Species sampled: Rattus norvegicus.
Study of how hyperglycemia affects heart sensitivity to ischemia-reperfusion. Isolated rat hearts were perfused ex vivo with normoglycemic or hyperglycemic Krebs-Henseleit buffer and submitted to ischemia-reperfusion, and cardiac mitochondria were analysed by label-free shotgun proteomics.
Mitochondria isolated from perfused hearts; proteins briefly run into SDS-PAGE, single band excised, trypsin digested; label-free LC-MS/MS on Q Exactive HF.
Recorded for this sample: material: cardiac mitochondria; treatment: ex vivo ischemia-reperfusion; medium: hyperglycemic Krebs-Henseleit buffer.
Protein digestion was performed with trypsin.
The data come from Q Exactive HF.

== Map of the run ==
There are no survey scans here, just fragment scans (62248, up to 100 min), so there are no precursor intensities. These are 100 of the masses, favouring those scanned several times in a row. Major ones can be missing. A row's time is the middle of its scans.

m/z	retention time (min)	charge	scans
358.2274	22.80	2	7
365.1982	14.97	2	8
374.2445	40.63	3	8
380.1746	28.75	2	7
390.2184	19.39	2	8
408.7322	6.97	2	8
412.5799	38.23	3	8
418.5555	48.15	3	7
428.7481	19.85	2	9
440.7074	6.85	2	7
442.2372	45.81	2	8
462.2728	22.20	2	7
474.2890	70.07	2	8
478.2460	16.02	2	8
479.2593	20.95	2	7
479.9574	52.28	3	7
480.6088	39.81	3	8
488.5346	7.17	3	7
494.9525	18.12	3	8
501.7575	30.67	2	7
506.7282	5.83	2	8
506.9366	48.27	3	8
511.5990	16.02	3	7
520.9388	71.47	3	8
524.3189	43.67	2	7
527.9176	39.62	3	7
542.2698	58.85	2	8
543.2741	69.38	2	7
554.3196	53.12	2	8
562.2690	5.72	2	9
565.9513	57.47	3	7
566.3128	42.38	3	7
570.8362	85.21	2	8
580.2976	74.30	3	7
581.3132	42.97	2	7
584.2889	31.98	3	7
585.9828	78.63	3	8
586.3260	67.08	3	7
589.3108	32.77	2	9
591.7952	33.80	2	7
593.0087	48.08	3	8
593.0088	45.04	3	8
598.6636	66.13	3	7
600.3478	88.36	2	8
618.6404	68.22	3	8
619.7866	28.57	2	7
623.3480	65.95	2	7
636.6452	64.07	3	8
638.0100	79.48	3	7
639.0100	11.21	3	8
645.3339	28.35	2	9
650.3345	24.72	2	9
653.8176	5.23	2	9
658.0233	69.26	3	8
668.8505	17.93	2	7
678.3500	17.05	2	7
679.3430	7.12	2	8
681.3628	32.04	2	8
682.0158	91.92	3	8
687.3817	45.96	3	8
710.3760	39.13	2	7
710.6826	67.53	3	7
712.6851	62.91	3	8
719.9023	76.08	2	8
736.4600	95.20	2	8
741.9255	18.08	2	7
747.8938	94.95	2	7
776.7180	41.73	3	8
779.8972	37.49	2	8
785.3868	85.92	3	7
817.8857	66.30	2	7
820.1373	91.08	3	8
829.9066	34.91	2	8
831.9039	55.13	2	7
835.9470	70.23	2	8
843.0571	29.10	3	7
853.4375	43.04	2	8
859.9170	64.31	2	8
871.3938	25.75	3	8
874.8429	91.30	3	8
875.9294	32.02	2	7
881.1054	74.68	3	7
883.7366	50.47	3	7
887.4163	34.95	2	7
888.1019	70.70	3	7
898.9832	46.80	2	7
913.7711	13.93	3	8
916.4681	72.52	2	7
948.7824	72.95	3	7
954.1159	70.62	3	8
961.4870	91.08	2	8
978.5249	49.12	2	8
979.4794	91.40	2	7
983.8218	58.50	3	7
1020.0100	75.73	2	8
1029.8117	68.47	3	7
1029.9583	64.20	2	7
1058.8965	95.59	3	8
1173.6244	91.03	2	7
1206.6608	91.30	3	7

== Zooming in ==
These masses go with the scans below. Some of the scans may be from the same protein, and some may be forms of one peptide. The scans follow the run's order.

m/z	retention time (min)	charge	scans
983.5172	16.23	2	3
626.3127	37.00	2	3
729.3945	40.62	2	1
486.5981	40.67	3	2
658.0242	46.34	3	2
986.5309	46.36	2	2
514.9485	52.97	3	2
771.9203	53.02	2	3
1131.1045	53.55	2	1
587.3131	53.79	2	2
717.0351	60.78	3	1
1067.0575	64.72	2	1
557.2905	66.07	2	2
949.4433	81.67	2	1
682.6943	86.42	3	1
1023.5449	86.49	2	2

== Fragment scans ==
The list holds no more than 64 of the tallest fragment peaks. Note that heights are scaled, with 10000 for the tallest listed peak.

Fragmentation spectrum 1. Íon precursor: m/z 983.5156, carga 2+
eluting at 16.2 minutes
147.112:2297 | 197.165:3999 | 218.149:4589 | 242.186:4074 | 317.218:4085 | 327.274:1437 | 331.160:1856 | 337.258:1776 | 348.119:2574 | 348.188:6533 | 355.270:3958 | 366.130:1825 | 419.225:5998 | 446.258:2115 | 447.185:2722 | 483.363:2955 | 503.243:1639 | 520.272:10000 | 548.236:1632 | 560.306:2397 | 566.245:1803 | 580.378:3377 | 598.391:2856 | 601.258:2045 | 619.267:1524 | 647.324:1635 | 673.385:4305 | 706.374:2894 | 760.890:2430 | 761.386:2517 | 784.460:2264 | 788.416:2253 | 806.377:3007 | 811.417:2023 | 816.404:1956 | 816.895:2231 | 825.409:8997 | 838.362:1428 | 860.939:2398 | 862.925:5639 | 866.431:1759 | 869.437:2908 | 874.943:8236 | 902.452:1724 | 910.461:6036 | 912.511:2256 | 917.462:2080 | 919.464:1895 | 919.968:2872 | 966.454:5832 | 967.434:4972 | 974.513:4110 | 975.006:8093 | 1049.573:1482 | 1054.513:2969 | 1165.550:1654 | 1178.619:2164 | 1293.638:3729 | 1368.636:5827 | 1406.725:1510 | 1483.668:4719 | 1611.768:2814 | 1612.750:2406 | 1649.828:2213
Candidates:
  KIIKDGEQHEDLNEVAK 0.99
Annotation:
y1	147.112
y2	218.149
b2	242.186
y3	317.218
a3	327.274
b3-18	337.258
b3	355.270
y4	446.258
b4	483.363
y5	560.306
b5-18	580.378
b5	598.391
b11^2	647.324
y6	673.385
b13^2	760.890
b13^2 isotope	761.386
b7	784.460
y7	788.416
y14^2	806.377
b14-18^2	816.404
b14-17^2	816.895
b14^2	825.409
y15^2	862.925
b15-17^2	866.431
b15^2	874.943
b16^2	910.461
b8	912.511
y8	917.462
y16^2	919.464
y16^2 isotope	919.968
precursor-18^2	974.513
precursor-17^2	975.006
b9	1049.573
y9	1054.513
y10-17	1165.550
b10	1178.619
b11	1293.638
y12	1368.636
b12	1406.725
y13	1483.668
y14	1611.768
b14	1649.828

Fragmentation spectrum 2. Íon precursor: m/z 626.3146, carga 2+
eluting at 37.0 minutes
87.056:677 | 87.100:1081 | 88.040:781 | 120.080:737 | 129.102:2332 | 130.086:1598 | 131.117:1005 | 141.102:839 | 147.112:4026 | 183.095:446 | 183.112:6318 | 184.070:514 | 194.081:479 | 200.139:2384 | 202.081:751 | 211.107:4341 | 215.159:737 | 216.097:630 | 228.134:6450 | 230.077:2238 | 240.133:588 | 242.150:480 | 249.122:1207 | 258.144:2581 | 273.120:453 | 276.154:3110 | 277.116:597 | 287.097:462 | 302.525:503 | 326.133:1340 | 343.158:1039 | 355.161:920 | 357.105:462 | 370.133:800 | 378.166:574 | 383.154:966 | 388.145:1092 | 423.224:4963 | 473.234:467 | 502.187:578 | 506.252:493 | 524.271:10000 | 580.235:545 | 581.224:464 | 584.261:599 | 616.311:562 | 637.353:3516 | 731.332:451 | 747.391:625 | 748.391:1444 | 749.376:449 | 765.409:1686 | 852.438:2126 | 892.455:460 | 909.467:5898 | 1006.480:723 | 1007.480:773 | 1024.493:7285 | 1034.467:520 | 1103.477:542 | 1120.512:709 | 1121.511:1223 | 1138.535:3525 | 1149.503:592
Candidates:
  LNDGSQITFEK 0.99
Annotation:
imm. N	87.056
imm. D	88.040
imm. F	120.080
y1-18	129.102
y1-17	130.086
y1	147.112
a2	200.139
ND-28 internal	202.081
b2-17	211.107
SQ internal	216.097
b2	228.134
ND internal	230.077
QI internal	242.150
TF internal	249.122
y2-18	258.144
GSQ internal	273.120
y2	276.154
FE internal	277.116
NDG internal	287.097
b3-17	326.133
b3	343.158
TFE internal	378.166
b4-17	383.154
DGSQ internal	388.145
y3	423.224
y4	524.271
y5	637.353
y6-17	748.391
y6	765.409
y7	852.438
y8	909.467
y9-18	1006.480
y9-18 isotope	1007.480
y9	1024.493
y10-17	1121.511
y10	1138.535

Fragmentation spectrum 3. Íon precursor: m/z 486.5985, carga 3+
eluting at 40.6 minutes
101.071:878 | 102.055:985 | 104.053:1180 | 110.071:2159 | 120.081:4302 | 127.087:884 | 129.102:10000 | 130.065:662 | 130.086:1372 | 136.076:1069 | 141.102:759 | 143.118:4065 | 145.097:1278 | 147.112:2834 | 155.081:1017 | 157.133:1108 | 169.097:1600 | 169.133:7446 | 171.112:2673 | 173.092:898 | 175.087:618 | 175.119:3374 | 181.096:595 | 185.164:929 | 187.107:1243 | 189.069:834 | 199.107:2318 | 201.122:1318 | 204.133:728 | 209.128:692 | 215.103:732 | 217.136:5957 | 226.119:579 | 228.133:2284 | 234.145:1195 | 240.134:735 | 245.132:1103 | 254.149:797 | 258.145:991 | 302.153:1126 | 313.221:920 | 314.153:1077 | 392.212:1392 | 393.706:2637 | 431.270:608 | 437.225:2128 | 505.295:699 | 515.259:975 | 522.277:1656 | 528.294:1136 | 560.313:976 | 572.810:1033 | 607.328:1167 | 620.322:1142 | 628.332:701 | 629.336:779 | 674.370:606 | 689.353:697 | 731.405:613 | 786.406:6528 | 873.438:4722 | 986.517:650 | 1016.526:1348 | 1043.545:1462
Candidates:
  IMGLGLSPEEKQR 0.99
Annotation:
imm. Q	101.071
imm. E	102.055
imm. M	104.053
y1	175.119
a2	217.136
GLG internal	228.133
GLS-18 internal	240.134
b2	245.132
GLS internal	258.145
b3	302.153
y6^2	393.706
y3	431.270
y7^2	437.225
y9^2	522.277
y4	560.313
y11^2	607.328
y5	689.353
y6	786.406
y7	873.438
y8	986.517
y9	1043.545

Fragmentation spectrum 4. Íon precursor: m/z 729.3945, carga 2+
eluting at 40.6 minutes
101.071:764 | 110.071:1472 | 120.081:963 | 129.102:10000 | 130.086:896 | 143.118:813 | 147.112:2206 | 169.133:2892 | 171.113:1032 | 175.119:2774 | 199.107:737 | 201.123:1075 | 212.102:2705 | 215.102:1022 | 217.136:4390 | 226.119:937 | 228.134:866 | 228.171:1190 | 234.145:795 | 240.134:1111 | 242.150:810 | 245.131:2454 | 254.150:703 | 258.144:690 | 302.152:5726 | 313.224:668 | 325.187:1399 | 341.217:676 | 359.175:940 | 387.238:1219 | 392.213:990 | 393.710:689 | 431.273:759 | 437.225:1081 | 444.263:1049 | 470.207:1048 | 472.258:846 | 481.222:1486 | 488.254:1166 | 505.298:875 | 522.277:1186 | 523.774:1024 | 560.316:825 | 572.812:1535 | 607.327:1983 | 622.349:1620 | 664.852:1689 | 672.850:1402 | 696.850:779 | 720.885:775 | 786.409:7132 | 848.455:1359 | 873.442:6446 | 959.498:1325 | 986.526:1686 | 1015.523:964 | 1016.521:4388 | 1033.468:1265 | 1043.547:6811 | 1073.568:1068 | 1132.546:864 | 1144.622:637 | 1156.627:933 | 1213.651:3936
Same neutral mass as scan 3, in a different charge state and at about the same time. The peaks in common include scan 3's y6, y6^2, y7, y7^2, y8, y9, y9^2 and y11^2.
Candidates:
  IMGLGLSPEEKQR 0.99
Annotation:
imm. Q	101.071
GL-28 internal	143.118
GL internal	171.113
y1	175.119
LS internal	201.123
a2	217.136
GLG internal	228.134
EK-18 internal	240.134
b2	245.131
EK internal	258.144
b3	302.152
GLGL internal	341.217
MGLG internal	359.175
y6^2	393.710
y3	431.273
y7^2	437.225
a5	444.263
b5	472.258
y9^2	522.277
y4	560.316
y11^2	607.327
y12^2	672.850
precursor-17^2	720.885
y6	786.409
y7	873.442
y8	986.526
y9	1043.547
y10	1156.627
y11	1213.651

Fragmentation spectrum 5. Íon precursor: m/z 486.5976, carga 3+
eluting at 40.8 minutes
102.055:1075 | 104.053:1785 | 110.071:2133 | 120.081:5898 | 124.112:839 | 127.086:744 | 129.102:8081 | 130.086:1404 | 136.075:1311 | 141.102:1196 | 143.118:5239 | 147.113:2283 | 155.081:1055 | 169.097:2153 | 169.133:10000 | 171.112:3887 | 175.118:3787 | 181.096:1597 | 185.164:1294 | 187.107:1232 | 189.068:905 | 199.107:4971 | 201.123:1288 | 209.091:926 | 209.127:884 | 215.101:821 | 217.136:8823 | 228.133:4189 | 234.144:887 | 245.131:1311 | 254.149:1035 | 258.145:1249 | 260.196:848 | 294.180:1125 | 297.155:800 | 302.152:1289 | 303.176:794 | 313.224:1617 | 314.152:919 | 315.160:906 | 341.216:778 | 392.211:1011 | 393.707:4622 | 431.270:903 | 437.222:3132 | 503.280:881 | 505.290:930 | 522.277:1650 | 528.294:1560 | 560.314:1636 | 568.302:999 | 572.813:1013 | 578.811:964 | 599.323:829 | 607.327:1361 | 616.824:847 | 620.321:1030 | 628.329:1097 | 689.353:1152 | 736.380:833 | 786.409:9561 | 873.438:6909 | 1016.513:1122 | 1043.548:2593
Same precursor as scan 3 and at about the same time. Shared peaks include that scan's y5, y6, y6^2, y7, y7^2, y9, y9^2 and y11^2.
Candidates:
  IMGLGLSPEEKQR 0.99
Annotation:
imm. E	102.055
imm. M	104.053
y1	175.118
a2	217.136
GLG internal	228.133
b2	245.131
GLS internal	258.145
b3	302.152
y2	303.176
GLGL internal	341.216
y6^2	393.707
y3	431.270
y7^2	437.222
y9^2	522.277
y4	560.314
y10^2	578.811
y11^2	607.327
y5	689.353
y6	786.409
y7	873.438
y9	1043.548

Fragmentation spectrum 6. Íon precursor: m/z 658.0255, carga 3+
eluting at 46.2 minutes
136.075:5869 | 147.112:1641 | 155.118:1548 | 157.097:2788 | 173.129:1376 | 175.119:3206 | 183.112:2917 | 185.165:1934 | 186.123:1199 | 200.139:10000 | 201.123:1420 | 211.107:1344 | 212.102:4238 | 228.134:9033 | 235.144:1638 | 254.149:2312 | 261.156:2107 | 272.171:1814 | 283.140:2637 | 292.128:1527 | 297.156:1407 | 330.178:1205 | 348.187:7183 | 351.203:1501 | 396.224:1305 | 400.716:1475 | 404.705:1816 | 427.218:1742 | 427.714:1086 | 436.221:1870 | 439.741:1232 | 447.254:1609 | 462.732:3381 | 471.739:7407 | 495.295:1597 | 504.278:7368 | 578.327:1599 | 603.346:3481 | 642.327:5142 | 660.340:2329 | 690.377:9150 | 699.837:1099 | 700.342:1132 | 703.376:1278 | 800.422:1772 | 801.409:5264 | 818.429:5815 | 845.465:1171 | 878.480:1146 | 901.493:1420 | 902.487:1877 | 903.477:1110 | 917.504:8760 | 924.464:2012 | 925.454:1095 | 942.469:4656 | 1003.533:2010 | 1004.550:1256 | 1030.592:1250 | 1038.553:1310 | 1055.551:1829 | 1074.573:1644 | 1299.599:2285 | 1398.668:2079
Candidates:
  EGVKVM(+15.99)PNAIVQSVGVSGGK 0.99
Annotation:
y1	147.112
GV internal	157.097
y2-18	186.123
VQ-28 internal	200.139
PN internal	212.102
VQ internal	228.134
y3	261.156
PNA internal	283.140
y4-18	330.178
y4	348.187
b4-18	396.224
y9-18^2	400.716
b8-18^2	427.218
b8^2	436.221
y5	447.254
b9-18^2	462.732
b9^2	471.739
b5-18	495.295
y6	504.278
y7	603.346
b6-18	642.327
b6	660.340
y8	690.377
y9-18	800.422
y9-17	801.409
y9	818.429
y10	917.504
b9-18	924.464
b9	942.469
y11	1030.592
b10	1055.551

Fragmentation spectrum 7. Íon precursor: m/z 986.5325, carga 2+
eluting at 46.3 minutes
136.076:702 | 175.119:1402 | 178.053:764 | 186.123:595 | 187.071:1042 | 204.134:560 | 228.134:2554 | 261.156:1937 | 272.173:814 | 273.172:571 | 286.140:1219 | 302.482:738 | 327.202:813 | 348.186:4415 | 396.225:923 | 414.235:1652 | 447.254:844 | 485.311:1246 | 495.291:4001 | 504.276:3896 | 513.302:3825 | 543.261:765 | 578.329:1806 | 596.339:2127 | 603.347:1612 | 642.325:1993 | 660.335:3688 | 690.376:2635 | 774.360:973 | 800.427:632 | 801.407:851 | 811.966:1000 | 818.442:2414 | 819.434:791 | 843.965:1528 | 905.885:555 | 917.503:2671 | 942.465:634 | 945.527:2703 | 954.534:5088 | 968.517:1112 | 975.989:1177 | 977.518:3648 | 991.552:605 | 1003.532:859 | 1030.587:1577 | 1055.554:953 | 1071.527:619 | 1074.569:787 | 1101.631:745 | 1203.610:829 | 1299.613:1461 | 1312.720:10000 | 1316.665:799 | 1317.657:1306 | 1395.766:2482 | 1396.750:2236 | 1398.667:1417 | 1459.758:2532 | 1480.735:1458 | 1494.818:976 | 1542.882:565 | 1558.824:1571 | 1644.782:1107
Same neutral mass as scan 6, at another charge and at about the same time. Recurring here: scan 6's y4, y5, y6, y7, y8, y9, y10 and y11.
Candidates:
  EGVKVM(+15.99)PNAIVQSVGVSGGK 0.99
Annotation:
y2-18	186.123
b2	187.071
y2	204.134
VQ internal	228.134
y3	261.156
b3	286.140
y4	348.186
b4-18	396.225
b4	414.235
y5	447.254
a5	485.311
b5-18	495.291
y6	504.276
b5	513.302
b6-64	596.339
y7	603.347
b6-18	642.325
b6	660.335
y8	690.376
y9-18	800.427
y9-17	801.407
y17-64^2	811.966
y9	818.442
y17^2	843.965
y10	917.503
b9	942.465
precursor-64^2	954.534
precursor-18^2	977.518
b10-64	991.552
y11	1030.587
b10	1055.554
y12	1101.631
y14	1312.720
y15-64	1395.766
y15	1459.758
y16-64	1494.818
y16	1558.824

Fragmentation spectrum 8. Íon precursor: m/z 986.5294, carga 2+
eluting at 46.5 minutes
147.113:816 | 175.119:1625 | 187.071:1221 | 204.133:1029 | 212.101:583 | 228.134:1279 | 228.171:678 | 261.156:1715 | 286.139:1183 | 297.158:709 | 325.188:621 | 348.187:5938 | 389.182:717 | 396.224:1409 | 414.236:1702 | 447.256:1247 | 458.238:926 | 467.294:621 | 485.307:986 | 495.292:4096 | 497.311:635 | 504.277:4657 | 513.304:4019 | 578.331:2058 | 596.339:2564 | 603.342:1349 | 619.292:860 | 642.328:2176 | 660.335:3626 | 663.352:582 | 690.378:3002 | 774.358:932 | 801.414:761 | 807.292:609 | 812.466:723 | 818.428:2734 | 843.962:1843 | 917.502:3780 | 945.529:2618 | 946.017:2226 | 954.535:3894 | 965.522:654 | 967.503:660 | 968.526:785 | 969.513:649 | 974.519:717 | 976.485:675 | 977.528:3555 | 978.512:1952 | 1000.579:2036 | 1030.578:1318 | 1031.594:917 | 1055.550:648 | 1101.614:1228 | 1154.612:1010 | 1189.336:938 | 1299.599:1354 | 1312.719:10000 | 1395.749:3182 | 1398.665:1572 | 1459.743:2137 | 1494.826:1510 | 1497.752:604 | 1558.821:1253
The same precursor as scan 7 and at about the same time. Shared peaks include that scan's y9, y10, y11, y12, y14, y15, y16 and y17^2.
Candidates:
  EGVKVM(+15.99)PNAIVQSVGVSGGK 0.99
Annotation:
y1	147.113
b2	187.071
y2	204.133
PN internal	212.101
VQ internal	228.134
VK internal	228.171
y3	261.156
b3	286.139
y4	348.187
b4-18	396.224
b4	414.236
y5	447.256
a5	485.307
b5-18	495.292
y6	504.277
b5	513.304
b6-64	596.339
y7	603.342
b6-18	642.328
b6	660.335
y8	690.378
y9-17	801.414
y9	818.428
y17^2	843.962
y10	917.502
precursor-64^2	954.535
precursor-18^2	977.528
y11	1030.578
b10	1055.550
y12	1101.614
b11	1154.612
y14	1312.719
y15-64	1395.749
y15	1459.743
y16-64	1494.826
y16	1558.821

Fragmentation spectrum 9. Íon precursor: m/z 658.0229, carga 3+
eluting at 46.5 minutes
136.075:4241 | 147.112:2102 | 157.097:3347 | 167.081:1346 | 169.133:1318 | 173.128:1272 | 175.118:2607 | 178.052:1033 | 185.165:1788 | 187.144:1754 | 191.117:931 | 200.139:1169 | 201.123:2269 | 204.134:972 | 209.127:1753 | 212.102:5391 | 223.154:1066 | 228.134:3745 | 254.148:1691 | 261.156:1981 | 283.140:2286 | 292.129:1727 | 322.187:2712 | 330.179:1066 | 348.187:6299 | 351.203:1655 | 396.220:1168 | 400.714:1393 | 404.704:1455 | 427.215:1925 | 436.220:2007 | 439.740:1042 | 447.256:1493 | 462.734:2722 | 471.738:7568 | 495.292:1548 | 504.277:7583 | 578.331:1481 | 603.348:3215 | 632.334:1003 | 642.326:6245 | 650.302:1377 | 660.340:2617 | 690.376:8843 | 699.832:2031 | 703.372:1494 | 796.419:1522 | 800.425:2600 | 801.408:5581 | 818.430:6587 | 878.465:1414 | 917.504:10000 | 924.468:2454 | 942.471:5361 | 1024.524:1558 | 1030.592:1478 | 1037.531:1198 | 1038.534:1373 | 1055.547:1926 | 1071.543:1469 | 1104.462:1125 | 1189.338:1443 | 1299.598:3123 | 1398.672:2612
Same neutral mass as scan 8, at another charge and at about the same time. Recurring here: that scan's y4, y5, y6, y7, y8, y9, y10 and y11.
Candidates:
  EGVKVM(+15.99)PNAIVQSVGVSGGK 0.99
Annotation:
y1	147.112
GV internal	157.097
VQ-28 internal	200.139
y2	204.134
PN internal	212.102
VQ internal	228.134
y3	261.156
PNA internal	283.140
y4-18	330.179
y4	348.187
b4-18	396.220
y9-18^2	400.714
b8-18^2	427.215
b8^2	436.220
y5	447.256
b9-18^2	462.734
b9^2	471.738
b5-18	495.292
y6	504.277
y7	603.348
b6-18	642.326
b6	660.340
y8	690.376
y9-18	800.425
y9-17	801.408
y9	818.430
y10	917.504
b9-18	924.468
b9	942.471
y11	1030.592
b10-17	1038.534
b10	1055.547

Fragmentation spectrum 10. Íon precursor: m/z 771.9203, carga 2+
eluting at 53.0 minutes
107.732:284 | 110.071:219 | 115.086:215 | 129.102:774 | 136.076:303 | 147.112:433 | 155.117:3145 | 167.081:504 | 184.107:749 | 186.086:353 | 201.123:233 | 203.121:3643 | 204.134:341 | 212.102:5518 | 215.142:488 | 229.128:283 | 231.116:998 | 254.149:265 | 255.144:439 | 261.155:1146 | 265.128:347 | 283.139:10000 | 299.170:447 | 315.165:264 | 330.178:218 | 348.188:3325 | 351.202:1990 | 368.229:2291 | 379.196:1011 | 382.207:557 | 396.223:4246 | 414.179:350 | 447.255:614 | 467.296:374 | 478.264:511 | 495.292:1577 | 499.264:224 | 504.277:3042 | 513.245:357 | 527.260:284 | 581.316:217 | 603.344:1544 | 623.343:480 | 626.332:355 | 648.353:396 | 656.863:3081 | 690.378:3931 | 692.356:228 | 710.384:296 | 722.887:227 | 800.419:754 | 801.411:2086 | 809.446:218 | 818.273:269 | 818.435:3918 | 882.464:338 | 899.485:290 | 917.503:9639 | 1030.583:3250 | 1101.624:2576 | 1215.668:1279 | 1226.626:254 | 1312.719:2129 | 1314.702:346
Against scan 8, the neutral mass is about 429.22 Da lighter. Recurring here: scan 8's y6, y7, y8, y9, y10, y11, y12 and y14. Shifted by that mass: that scan's b6 to 231.116 (b2 here), b10 to 626.332 (b6 here).
Candidates:
  VMPNAIVQSVGVSGGK 0.99
Annotation:
y1-18	129.102
y1	147.112
PN-28 internal	184.107
NA internal	186.086
a2	203.121
y2	204.134
PN internal	212.102
b2	231.116
y3	261.155
PNA internal	283.139
NAI internal	299.170
VQS internal	315.165
y4-18	330.178
y4	348.188
PNAI internal	396.223
MPNA internal	414.179
y5	447.255
PNAIV internal	495.292
y6	504.277
b5	513.245
y7	603.344
b6	626.332
y14-17^2	648.353
y14^2	656.863
y8	690.378
y9-18	800.419
y9-17	801.411
y9	818.435
y10-18	899.485
y10	917.503
y11	1030.583
y12	1101.624
y13	1215.668
y14	1312.719

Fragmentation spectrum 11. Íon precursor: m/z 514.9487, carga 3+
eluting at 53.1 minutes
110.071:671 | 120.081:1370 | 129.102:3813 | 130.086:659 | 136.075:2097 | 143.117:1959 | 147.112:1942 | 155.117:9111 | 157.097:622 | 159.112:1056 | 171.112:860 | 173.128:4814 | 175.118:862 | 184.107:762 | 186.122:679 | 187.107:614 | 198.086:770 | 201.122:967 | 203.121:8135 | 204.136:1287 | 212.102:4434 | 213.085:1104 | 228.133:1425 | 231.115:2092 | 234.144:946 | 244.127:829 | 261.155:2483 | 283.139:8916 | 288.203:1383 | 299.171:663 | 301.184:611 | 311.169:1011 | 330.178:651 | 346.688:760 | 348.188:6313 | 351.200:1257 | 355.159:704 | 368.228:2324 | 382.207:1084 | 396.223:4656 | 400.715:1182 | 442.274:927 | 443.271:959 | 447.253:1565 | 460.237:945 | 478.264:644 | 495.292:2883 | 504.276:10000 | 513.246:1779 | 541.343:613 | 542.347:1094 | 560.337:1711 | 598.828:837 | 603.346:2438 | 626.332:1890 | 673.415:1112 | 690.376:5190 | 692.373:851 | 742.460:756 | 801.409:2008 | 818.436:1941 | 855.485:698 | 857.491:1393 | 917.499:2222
The same neutral mass as scan 10, in a different charge state and at about the same time. Shared peaks include that scan's y3, y4, y5, y6, y7, y8, y9 and y10.
Candidates:
  VMPNAIVQSVGVSGGK 0.99
Annotation:
y1-18	129.102
y1-17	130.086
y1	147.112
VG internal	157.097
PN-28 internal	184.107
y2-18	186.122
y2-17	187.107
a2	203.121
y2	204.136
PN internal	212.102
VQ internal	228.133
b2	231.115
y3-17	244.127
y3	261.155
PNA internal	283.139
NAI internal	299.171
y4-18	330.178
y4	348.188
PNAI internal	396.223
y9-18^2	400.715
y5	447.253
PNAIV internal	495.292
y6	504.276
b5	513.246
y7	603.346
b6	626.332
y8	690.376
y9-17	801.409
y9	818.436
y10	917.499

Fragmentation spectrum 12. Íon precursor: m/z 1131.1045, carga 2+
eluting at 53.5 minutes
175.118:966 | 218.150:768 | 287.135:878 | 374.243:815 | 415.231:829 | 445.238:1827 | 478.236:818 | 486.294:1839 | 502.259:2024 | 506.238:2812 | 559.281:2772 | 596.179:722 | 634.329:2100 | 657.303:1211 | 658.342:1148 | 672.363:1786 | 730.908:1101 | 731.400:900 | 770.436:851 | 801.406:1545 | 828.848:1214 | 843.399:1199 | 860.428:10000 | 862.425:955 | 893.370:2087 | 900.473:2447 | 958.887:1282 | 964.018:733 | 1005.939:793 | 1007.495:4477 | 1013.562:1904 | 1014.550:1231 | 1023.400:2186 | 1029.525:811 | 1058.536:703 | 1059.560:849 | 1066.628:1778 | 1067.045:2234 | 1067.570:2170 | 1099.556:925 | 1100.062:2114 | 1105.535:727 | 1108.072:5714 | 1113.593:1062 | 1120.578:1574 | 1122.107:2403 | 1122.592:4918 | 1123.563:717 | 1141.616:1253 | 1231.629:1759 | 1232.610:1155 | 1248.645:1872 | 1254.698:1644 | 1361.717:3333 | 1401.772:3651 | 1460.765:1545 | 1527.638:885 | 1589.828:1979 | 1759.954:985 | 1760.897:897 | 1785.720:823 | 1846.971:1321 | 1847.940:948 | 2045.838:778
Candidates:
  KSQASGIEVIQLFPEKGNMGK 0.99
Annotation:
SQA internal	287.135
b4	415.231
b5	502.259
y5	506.238
b6	559.281
y6	634.329
PEKGNM internal	657.303
b7	672.363
y13^2	730.908
b8	801.406
y8-17	843.399
y8	860.428
b9	900.473
b18^2	964.018
y9	1007.495
b10	1013.562
b19^2	1029.525
y20-17^2	1058.536
y20^2	1067.045
y10	1120.578
precursor-18^2	1122.107
precursor-17^2	1122.592
b11	1141.616
y11-17	1231.629
y11	1248.645
b12	1254.698
y12	1361.717
b13	1401.772
y13	1460.765
y14	1589.828
y16	1759.954
y17	1846.971

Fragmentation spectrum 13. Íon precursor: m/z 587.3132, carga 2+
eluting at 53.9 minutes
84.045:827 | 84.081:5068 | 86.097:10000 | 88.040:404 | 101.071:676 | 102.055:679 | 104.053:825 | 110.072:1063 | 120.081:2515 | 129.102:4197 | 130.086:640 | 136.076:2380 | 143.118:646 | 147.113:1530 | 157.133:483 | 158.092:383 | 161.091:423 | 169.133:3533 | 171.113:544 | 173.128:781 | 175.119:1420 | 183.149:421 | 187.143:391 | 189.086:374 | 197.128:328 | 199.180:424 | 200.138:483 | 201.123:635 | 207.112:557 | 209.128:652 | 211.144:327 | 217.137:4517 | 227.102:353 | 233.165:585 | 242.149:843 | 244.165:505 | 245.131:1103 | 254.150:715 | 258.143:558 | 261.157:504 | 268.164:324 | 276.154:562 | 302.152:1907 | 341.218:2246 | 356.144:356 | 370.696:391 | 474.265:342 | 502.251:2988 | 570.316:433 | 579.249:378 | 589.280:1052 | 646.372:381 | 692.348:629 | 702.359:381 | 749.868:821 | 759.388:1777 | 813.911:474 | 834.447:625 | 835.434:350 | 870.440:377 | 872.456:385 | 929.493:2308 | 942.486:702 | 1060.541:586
Against scan 5, this peptide measures about 284.16 Da lighter. The peaks in common include scan 5's b2 and b3. Moved by the same mass: that scan's y3 to 147.113 (y1 here), y4 to 276.154 (y2 here), y6 to 502.251 (y4 here), y7 to 589.280 (y5 here), y9 to 759.388 (y7 here).
Candidates:
  IMGLGLSPEEK 0.99
Annotation:
imm. E-18	84.045
imm. K-17	84.081
imm. L/I	86.097
imm. E	102.055
imm. M	104.053
y1-18	129.102
y1-17	130.086
GL-28 internal	143.118
y1	147.113
GL internal	171.113
LS-28 internal	173.128
LS internal	201.123
a2	217.137
PE internal	227.102
b2	245.131
y2-18	258.143
y2	276.154
b3	302.152
GLGL internal	341.218
PEE internal	356.144
y4	502.251
y5	589.280
y6	702.359
y7	759.388
y9	929.493
y10	1060.541

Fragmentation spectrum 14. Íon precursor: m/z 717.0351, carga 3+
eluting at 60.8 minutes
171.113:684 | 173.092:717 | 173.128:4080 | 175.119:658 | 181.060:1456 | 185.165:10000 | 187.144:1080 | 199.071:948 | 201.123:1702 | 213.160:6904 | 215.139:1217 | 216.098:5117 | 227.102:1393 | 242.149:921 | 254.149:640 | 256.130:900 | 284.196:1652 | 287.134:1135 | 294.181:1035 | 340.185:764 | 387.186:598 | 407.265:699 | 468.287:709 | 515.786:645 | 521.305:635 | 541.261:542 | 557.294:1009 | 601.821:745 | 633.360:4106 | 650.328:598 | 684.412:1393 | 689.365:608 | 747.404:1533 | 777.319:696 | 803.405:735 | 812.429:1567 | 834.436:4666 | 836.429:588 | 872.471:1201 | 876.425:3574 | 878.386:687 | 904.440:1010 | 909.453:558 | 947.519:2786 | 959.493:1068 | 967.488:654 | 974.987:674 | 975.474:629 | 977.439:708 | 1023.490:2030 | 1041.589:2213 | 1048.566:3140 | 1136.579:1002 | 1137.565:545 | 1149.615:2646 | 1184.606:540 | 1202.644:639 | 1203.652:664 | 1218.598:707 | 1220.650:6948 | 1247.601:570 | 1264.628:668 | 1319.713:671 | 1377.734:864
Candidates:
  SQASGIEVIQLFPEKGNM(+15.99)GK 0.90
Annotation:
b2-17	199.071
b2	216.098
b3	287.134
SGIE internal	387.186
y6	650.328
y12^2	689.365
y14^2	803.405
y8-64	812.429
b16-17^2	834.436
y8	876.425
y9-64	959.493
y18^2	967.488
y9	1023.490
y10	1136.579
y11-17	1247.601
y11	1264.628
y12	1377.734
Another precursor seems to contribute: IVATTLSNPELFK, 2+, precursor 716.91. Ions: b2 213.160, b3 284.196, y2 294.181, y3 407.265, y5 633.360, y6 747.404, y8 947.519, y9 1048.566, y10 1149.615, y11 1220.650, y12 1319.713

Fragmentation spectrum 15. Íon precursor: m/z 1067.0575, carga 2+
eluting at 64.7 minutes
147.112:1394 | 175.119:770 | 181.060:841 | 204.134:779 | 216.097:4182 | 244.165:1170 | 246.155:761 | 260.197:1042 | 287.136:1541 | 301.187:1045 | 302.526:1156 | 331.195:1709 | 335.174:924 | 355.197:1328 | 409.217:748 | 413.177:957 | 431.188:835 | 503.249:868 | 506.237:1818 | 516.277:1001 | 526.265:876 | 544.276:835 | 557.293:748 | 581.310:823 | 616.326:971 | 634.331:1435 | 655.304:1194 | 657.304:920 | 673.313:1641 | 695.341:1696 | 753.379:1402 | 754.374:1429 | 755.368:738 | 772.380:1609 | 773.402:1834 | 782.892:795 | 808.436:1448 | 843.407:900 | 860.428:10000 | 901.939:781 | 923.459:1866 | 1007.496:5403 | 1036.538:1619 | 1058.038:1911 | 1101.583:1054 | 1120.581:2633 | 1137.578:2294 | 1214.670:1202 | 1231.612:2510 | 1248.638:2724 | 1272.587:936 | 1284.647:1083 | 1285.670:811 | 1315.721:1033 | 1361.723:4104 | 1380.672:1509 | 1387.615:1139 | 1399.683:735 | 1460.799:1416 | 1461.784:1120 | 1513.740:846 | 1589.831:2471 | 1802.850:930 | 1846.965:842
Relative to scan 14, the neutral mass is about 15.98 Da lighter. Shared peaks include that scan's b2 and b3. Shifted by that mass: scan 14's y6 to 634.331, y8 to 860.428, y9 to 1007.496, y10 to 1120.581, y11 to 1248.638.
Candidates:
  SQASGIEVIQLFPEKGNMGK 0.99
Annotation:
y1	147.112
y2	204.134
b2	216.097
b3	287.136
y3	335.174
PEK internal	355.197
b5-18	413.177
b5	431.188
y5	506.237
a6	516.277
b6-18	526.265
b6	544.276
y6	634.331
b7-18	655.304
PEKGNM internal	657.304
b7	673.313
b8-18	754.374
b8	772.380
y8-17	843.407
y8	860.428
y9	1007.496
precursor-18^2	1058.038
y10	1120.581
y11-17	1231.612
y11	1248.638
y12	1361.723
y13	1460.799
y14	1589.831
y17	1846.965
Another precursor seems to contribute: SQEQM(+15.99)DNFTLDINTAYAR, 2+, precursor 1066.98. Ions: y1 175.119, y2 246.155, y3 409.217, y6 695.341, y8 923.459, y9 1036.538

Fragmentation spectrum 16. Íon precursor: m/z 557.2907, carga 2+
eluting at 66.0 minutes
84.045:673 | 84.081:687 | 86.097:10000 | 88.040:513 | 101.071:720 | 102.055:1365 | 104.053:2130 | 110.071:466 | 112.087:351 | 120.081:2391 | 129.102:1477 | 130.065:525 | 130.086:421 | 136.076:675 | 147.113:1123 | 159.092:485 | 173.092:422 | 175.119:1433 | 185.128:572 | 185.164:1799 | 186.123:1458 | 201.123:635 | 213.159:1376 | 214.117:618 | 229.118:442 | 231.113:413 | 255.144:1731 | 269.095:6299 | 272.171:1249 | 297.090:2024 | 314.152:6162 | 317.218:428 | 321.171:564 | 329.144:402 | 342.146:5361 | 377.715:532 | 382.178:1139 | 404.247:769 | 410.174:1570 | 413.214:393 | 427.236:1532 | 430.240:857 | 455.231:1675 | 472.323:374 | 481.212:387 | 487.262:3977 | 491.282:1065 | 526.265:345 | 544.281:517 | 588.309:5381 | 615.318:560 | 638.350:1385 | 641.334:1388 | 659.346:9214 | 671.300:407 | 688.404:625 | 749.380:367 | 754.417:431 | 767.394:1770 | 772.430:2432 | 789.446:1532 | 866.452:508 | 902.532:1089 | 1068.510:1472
Candidates:
  C(+125.05)LIATGGTPR 0.99
Annotation:
imm. L/I	86.097
imm. R-17	112.087
AT internal	173.092
y1	175.119
IA internal	185.128
y2-17	255.144
y2	272.171
a2	314.152
y7-18^2	321.171
b2	342.146
y8-18^2	377.715
y4-17	413.214
a3	427.236
y4	430.240
b3	455.231
y5	487.262
b4	526.265
y6	588.309
y7-18	641.334
y7	659.346
y8-18	754.417
y8	772.430
Another precursor seems to contribute: NVQAEEMVEFSSGLK, 3+, precursor 556.60. Ions: y1 147.113, b2 214.117, y3 317.218, y4 404.247, y5 491.282, y6 638.350, b6 671.300, y7 767.394

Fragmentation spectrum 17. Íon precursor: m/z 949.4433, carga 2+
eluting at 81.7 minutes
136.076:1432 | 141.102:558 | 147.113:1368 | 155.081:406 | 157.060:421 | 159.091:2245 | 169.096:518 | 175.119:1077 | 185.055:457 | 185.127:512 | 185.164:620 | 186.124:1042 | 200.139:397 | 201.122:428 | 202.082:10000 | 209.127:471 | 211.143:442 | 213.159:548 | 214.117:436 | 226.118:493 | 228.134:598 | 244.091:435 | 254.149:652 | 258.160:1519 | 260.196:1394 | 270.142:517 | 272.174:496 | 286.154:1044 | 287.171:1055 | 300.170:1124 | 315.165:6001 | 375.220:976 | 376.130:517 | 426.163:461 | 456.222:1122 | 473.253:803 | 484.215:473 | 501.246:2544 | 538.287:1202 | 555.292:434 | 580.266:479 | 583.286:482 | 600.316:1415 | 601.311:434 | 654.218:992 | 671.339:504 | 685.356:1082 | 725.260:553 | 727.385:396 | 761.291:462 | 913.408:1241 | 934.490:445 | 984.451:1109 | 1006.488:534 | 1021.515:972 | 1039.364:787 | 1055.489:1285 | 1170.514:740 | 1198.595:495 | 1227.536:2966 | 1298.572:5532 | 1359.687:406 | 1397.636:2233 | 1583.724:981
Candidates:
  SNIWVAGDAAC(+125.05)FYDIK 0.99
Annotation:
imm. Y	136.076
y1	147.113
imm. W	159.091
b2-17	185.055
NI-28 internal	200.139
b2	202.082
NI internal	228.134
AGD internal	244.091
WV-28 internal	258.160
y2	260.196
IW-28 internal	272.174
WV internal	286.154
a3	287.171
IW internal	300.170
b3	315.165
y3	375.220
C(+125.05)F internal	376.130
FYD internal	426.163
a4	473.253
b4-17	484.215
b4	501.246
y4	538.287
b5-17	583.286
b5	600.316
y5	685.356
y6	913.408
y7	984.451
y8	1055.489
y9	1170.514
y10	1227.536
y11	1298.572
y12	1397.636
y13	1583.724

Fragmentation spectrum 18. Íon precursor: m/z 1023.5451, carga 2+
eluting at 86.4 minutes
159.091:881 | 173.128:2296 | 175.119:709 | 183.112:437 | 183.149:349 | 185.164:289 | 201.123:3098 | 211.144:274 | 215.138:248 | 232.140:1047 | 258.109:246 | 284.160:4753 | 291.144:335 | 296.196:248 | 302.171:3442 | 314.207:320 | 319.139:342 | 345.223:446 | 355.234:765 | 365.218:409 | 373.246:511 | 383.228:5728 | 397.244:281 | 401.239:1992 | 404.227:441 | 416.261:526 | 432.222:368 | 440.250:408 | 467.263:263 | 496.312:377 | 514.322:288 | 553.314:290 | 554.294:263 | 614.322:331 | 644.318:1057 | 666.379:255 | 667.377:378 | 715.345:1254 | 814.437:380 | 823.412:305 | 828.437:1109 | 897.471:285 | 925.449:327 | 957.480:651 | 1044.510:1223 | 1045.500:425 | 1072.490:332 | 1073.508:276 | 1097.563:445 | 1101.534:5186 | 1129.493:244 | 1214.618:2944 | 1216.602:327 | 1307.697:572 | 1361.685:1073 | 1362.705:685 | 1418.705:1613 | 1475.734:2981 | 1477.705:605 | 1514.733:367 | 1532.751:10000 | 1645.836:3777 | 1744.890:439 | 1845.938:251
Candidates:
  SITVIGGGFLGSELAC(+125.05)ALGR 0.90
Annotation:
a2	173.128
y1	175.119
b2-18	183.112
b2	201.123
IT internal	215.138
y2	232.140
b3-18	284.160
ITV-18 internal	296.196
b3	302.171
ITV internal	314.207
GGGF internal	319.139
y3	345.223
a4	373.246
b4-18	383.228
b4	401.239
y4	416.261
b5-18	496.312
b5	514.322
y5	644.318
b8-18	667.377
b9-18	814.437
y7	828.437
y8	957.480
y9	1044.510
y10	1101.534
y11	1214.618
y12	1361.685
y13	1418.705
y14	1475.734
y15-18	1514.733
y15	1532.751
y16	1645.836
y17	1744.890
y18	1845.938

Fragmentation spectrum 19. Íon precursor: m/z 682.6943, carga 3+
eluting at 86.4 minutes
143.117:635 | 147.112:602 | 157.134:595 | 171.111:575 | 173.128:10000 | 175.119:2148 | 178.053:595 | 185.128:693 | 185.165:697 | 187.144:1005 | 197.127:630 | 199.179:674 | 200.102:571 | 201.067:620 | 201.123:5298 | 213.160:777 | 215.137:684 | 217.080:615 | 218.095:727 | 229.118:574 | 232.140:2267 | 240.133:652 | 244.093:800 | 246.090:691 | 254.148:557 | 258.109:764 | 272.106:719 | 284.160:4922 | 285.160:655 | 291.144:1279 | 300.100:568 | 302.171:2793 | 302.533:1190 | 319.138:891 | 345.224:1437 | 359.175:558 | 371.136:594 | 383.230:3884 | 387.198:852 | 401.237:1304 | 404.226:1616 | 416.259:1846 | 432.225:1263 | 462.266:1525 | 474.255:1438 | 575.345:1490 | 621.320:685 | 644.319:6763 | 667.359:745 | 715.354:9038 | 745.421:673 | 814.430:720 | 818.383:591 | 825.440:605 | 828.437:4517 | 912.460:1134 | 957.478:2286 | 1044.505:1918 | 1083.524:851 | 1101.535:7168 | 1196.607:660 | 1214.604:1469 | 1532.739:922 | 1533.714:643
The same neutral mass as scan 18, at another charge and at about the same time. The peaks in common include scan 18's y4, y5, y7, y8, y9, y10, y11 and y15.
Candidates:
  SITVIGGGFLGSELAC(+125.05)ALGR 0.99
Annotation:
IG-28 internal	143.117
LA-28 internal	157.134
IG internal	171.111
a2	173.128
y1	175.119
LA internal	185.128
VI-28 internal	185.165
IT-28 internal	187.144
IT-18 internal	197.127
b2	201.123
VI internal	213.160
IT internal	215.137
SE internal	217.080
y2	232.140
AC(+125.05)-28 internal	272.106
b3-18	284.160
AC(+125.05) internal	300.100
b3	302.171
GGGF internal	319.138
y3	345.224
AC(+125.05)A internal	371.136
b4-18	383.230
b4	401.237
y4	416.259
y5	644.319
y6	715.354
y7	828.437
y8	957.478
y9	1044.505
y10-18	1083.524
y10	1101.535
y11-18	1196.607
y11	1214.604
y15	1532.739

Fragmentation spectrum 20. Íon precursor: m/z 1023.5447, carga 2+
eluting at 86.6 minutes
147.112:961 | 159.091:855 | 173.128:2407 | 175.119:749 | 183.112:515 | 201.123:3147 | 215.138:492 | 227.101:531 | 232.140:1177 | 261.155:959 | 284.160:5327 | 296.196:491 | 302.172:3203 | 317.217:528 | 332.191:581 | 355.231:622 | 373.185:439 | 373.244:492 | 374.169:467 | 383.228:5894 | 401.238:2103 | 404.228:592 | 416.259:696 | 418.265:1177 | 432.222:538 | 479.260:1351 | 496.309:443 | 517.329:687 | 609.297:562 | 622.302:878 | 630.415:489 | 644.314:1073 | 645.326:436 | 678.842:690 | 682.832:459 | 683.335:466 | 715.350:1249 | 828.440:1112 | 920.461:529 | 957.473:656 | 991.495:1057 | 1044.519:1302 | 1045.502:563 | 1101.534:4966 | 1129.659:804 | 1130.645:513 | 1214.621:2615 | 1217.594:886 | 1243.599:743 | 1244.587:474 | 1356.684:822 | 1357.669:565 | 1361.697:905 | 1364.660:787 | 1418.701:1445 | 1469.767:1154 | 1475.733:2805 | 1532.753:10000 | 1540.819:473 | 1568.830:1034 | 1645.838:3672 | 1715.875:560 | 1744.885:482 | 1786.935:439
The same precursor as scan 18 and at about the same time. Shared peaks include that scan's y10, y11, y12, y13, y14, y15, y16 and y17.
Candidates:
  SITVIGGGFLGSELAC(+125.05)ALGR 0.90
Annotation:
a2	173.128
y1	175.119
b2-18	183.112
b2	201.123
IT internal	215.138
y2	232.140
b3-18	284.160
b3	302.172
a4	373.244
b4-18	383.228
b4	401.238
y4	416.259
b5-18	496.309
y5	644.314
y6	715.350
y7	828.440
y8	957.473
y9	1044.519
y10	1101.534
y11	1214.621
y12	1361.697
y13	1418.701
y14	1475.733
y15	1532.753
y16	1645.838
y17	1744.885

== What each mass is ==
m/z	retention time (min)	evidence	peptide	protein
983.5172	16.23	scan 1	KIIKDGEQHEDLNEVAK	Aifm1
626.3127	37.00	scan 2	LNDGSQITFEK	Aifm1
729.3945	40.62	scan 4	IMGLGLSPEEKQR	Aifm1
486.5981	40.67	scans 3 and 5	IMGLGLSPEEKQR	Aifm1
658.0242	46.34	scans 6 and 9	EGVKVM(+15.99)PNAIVQSVGVSGGK	Aifm1
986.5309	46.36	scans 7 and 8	EGVKVM(+15.99)PNAIVQSVGVSGGK	Aifm1
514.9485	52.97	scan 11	VMPNAIVQSVGVSGGK	Aifm1
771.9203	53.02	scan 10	VMPNAIVQSVGVSGGK	Aifm1
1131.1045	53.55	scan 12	KSQASGIEVIQLFPEKGNMGK	Aifm1
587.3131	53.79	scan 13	IMGLGLSPEEK	Aifm1
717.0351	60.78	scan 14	SQASGIEVIQLFPEKGNM(+15.99)GK	Aifm1
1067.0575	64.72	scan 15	SQASGIEVIQLFPEKGNMGK	Aifm1
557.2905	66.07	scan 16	C(+125.05)LIATGGTPR	Aifm1
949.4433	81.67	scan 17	SNIWVAGDAAC(+125.05)FYDIK	Aifm1
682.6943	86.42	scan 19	SITVIGGGFLGSELAC(+125.05)ALGR	Aifm1
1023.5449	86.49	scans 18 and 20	SITVIGGGFLGSELAC(+125.05)ALGR	Aifm1

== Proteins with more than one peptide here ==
- Scans 1, 2, 3, 4, 5, 6, 7, 8, 9, 10, 11, 12, 13, 14, 15, 16, 17, 18, 19 and 20: 11 peptides of Apoptosis-inducing factor 1, mitochondrial (Aifm1, Q9JM53). These scans cover residues 98-110, 244-264, 301-341, 358-377, 430-445 and 589-605 of its 612 residues.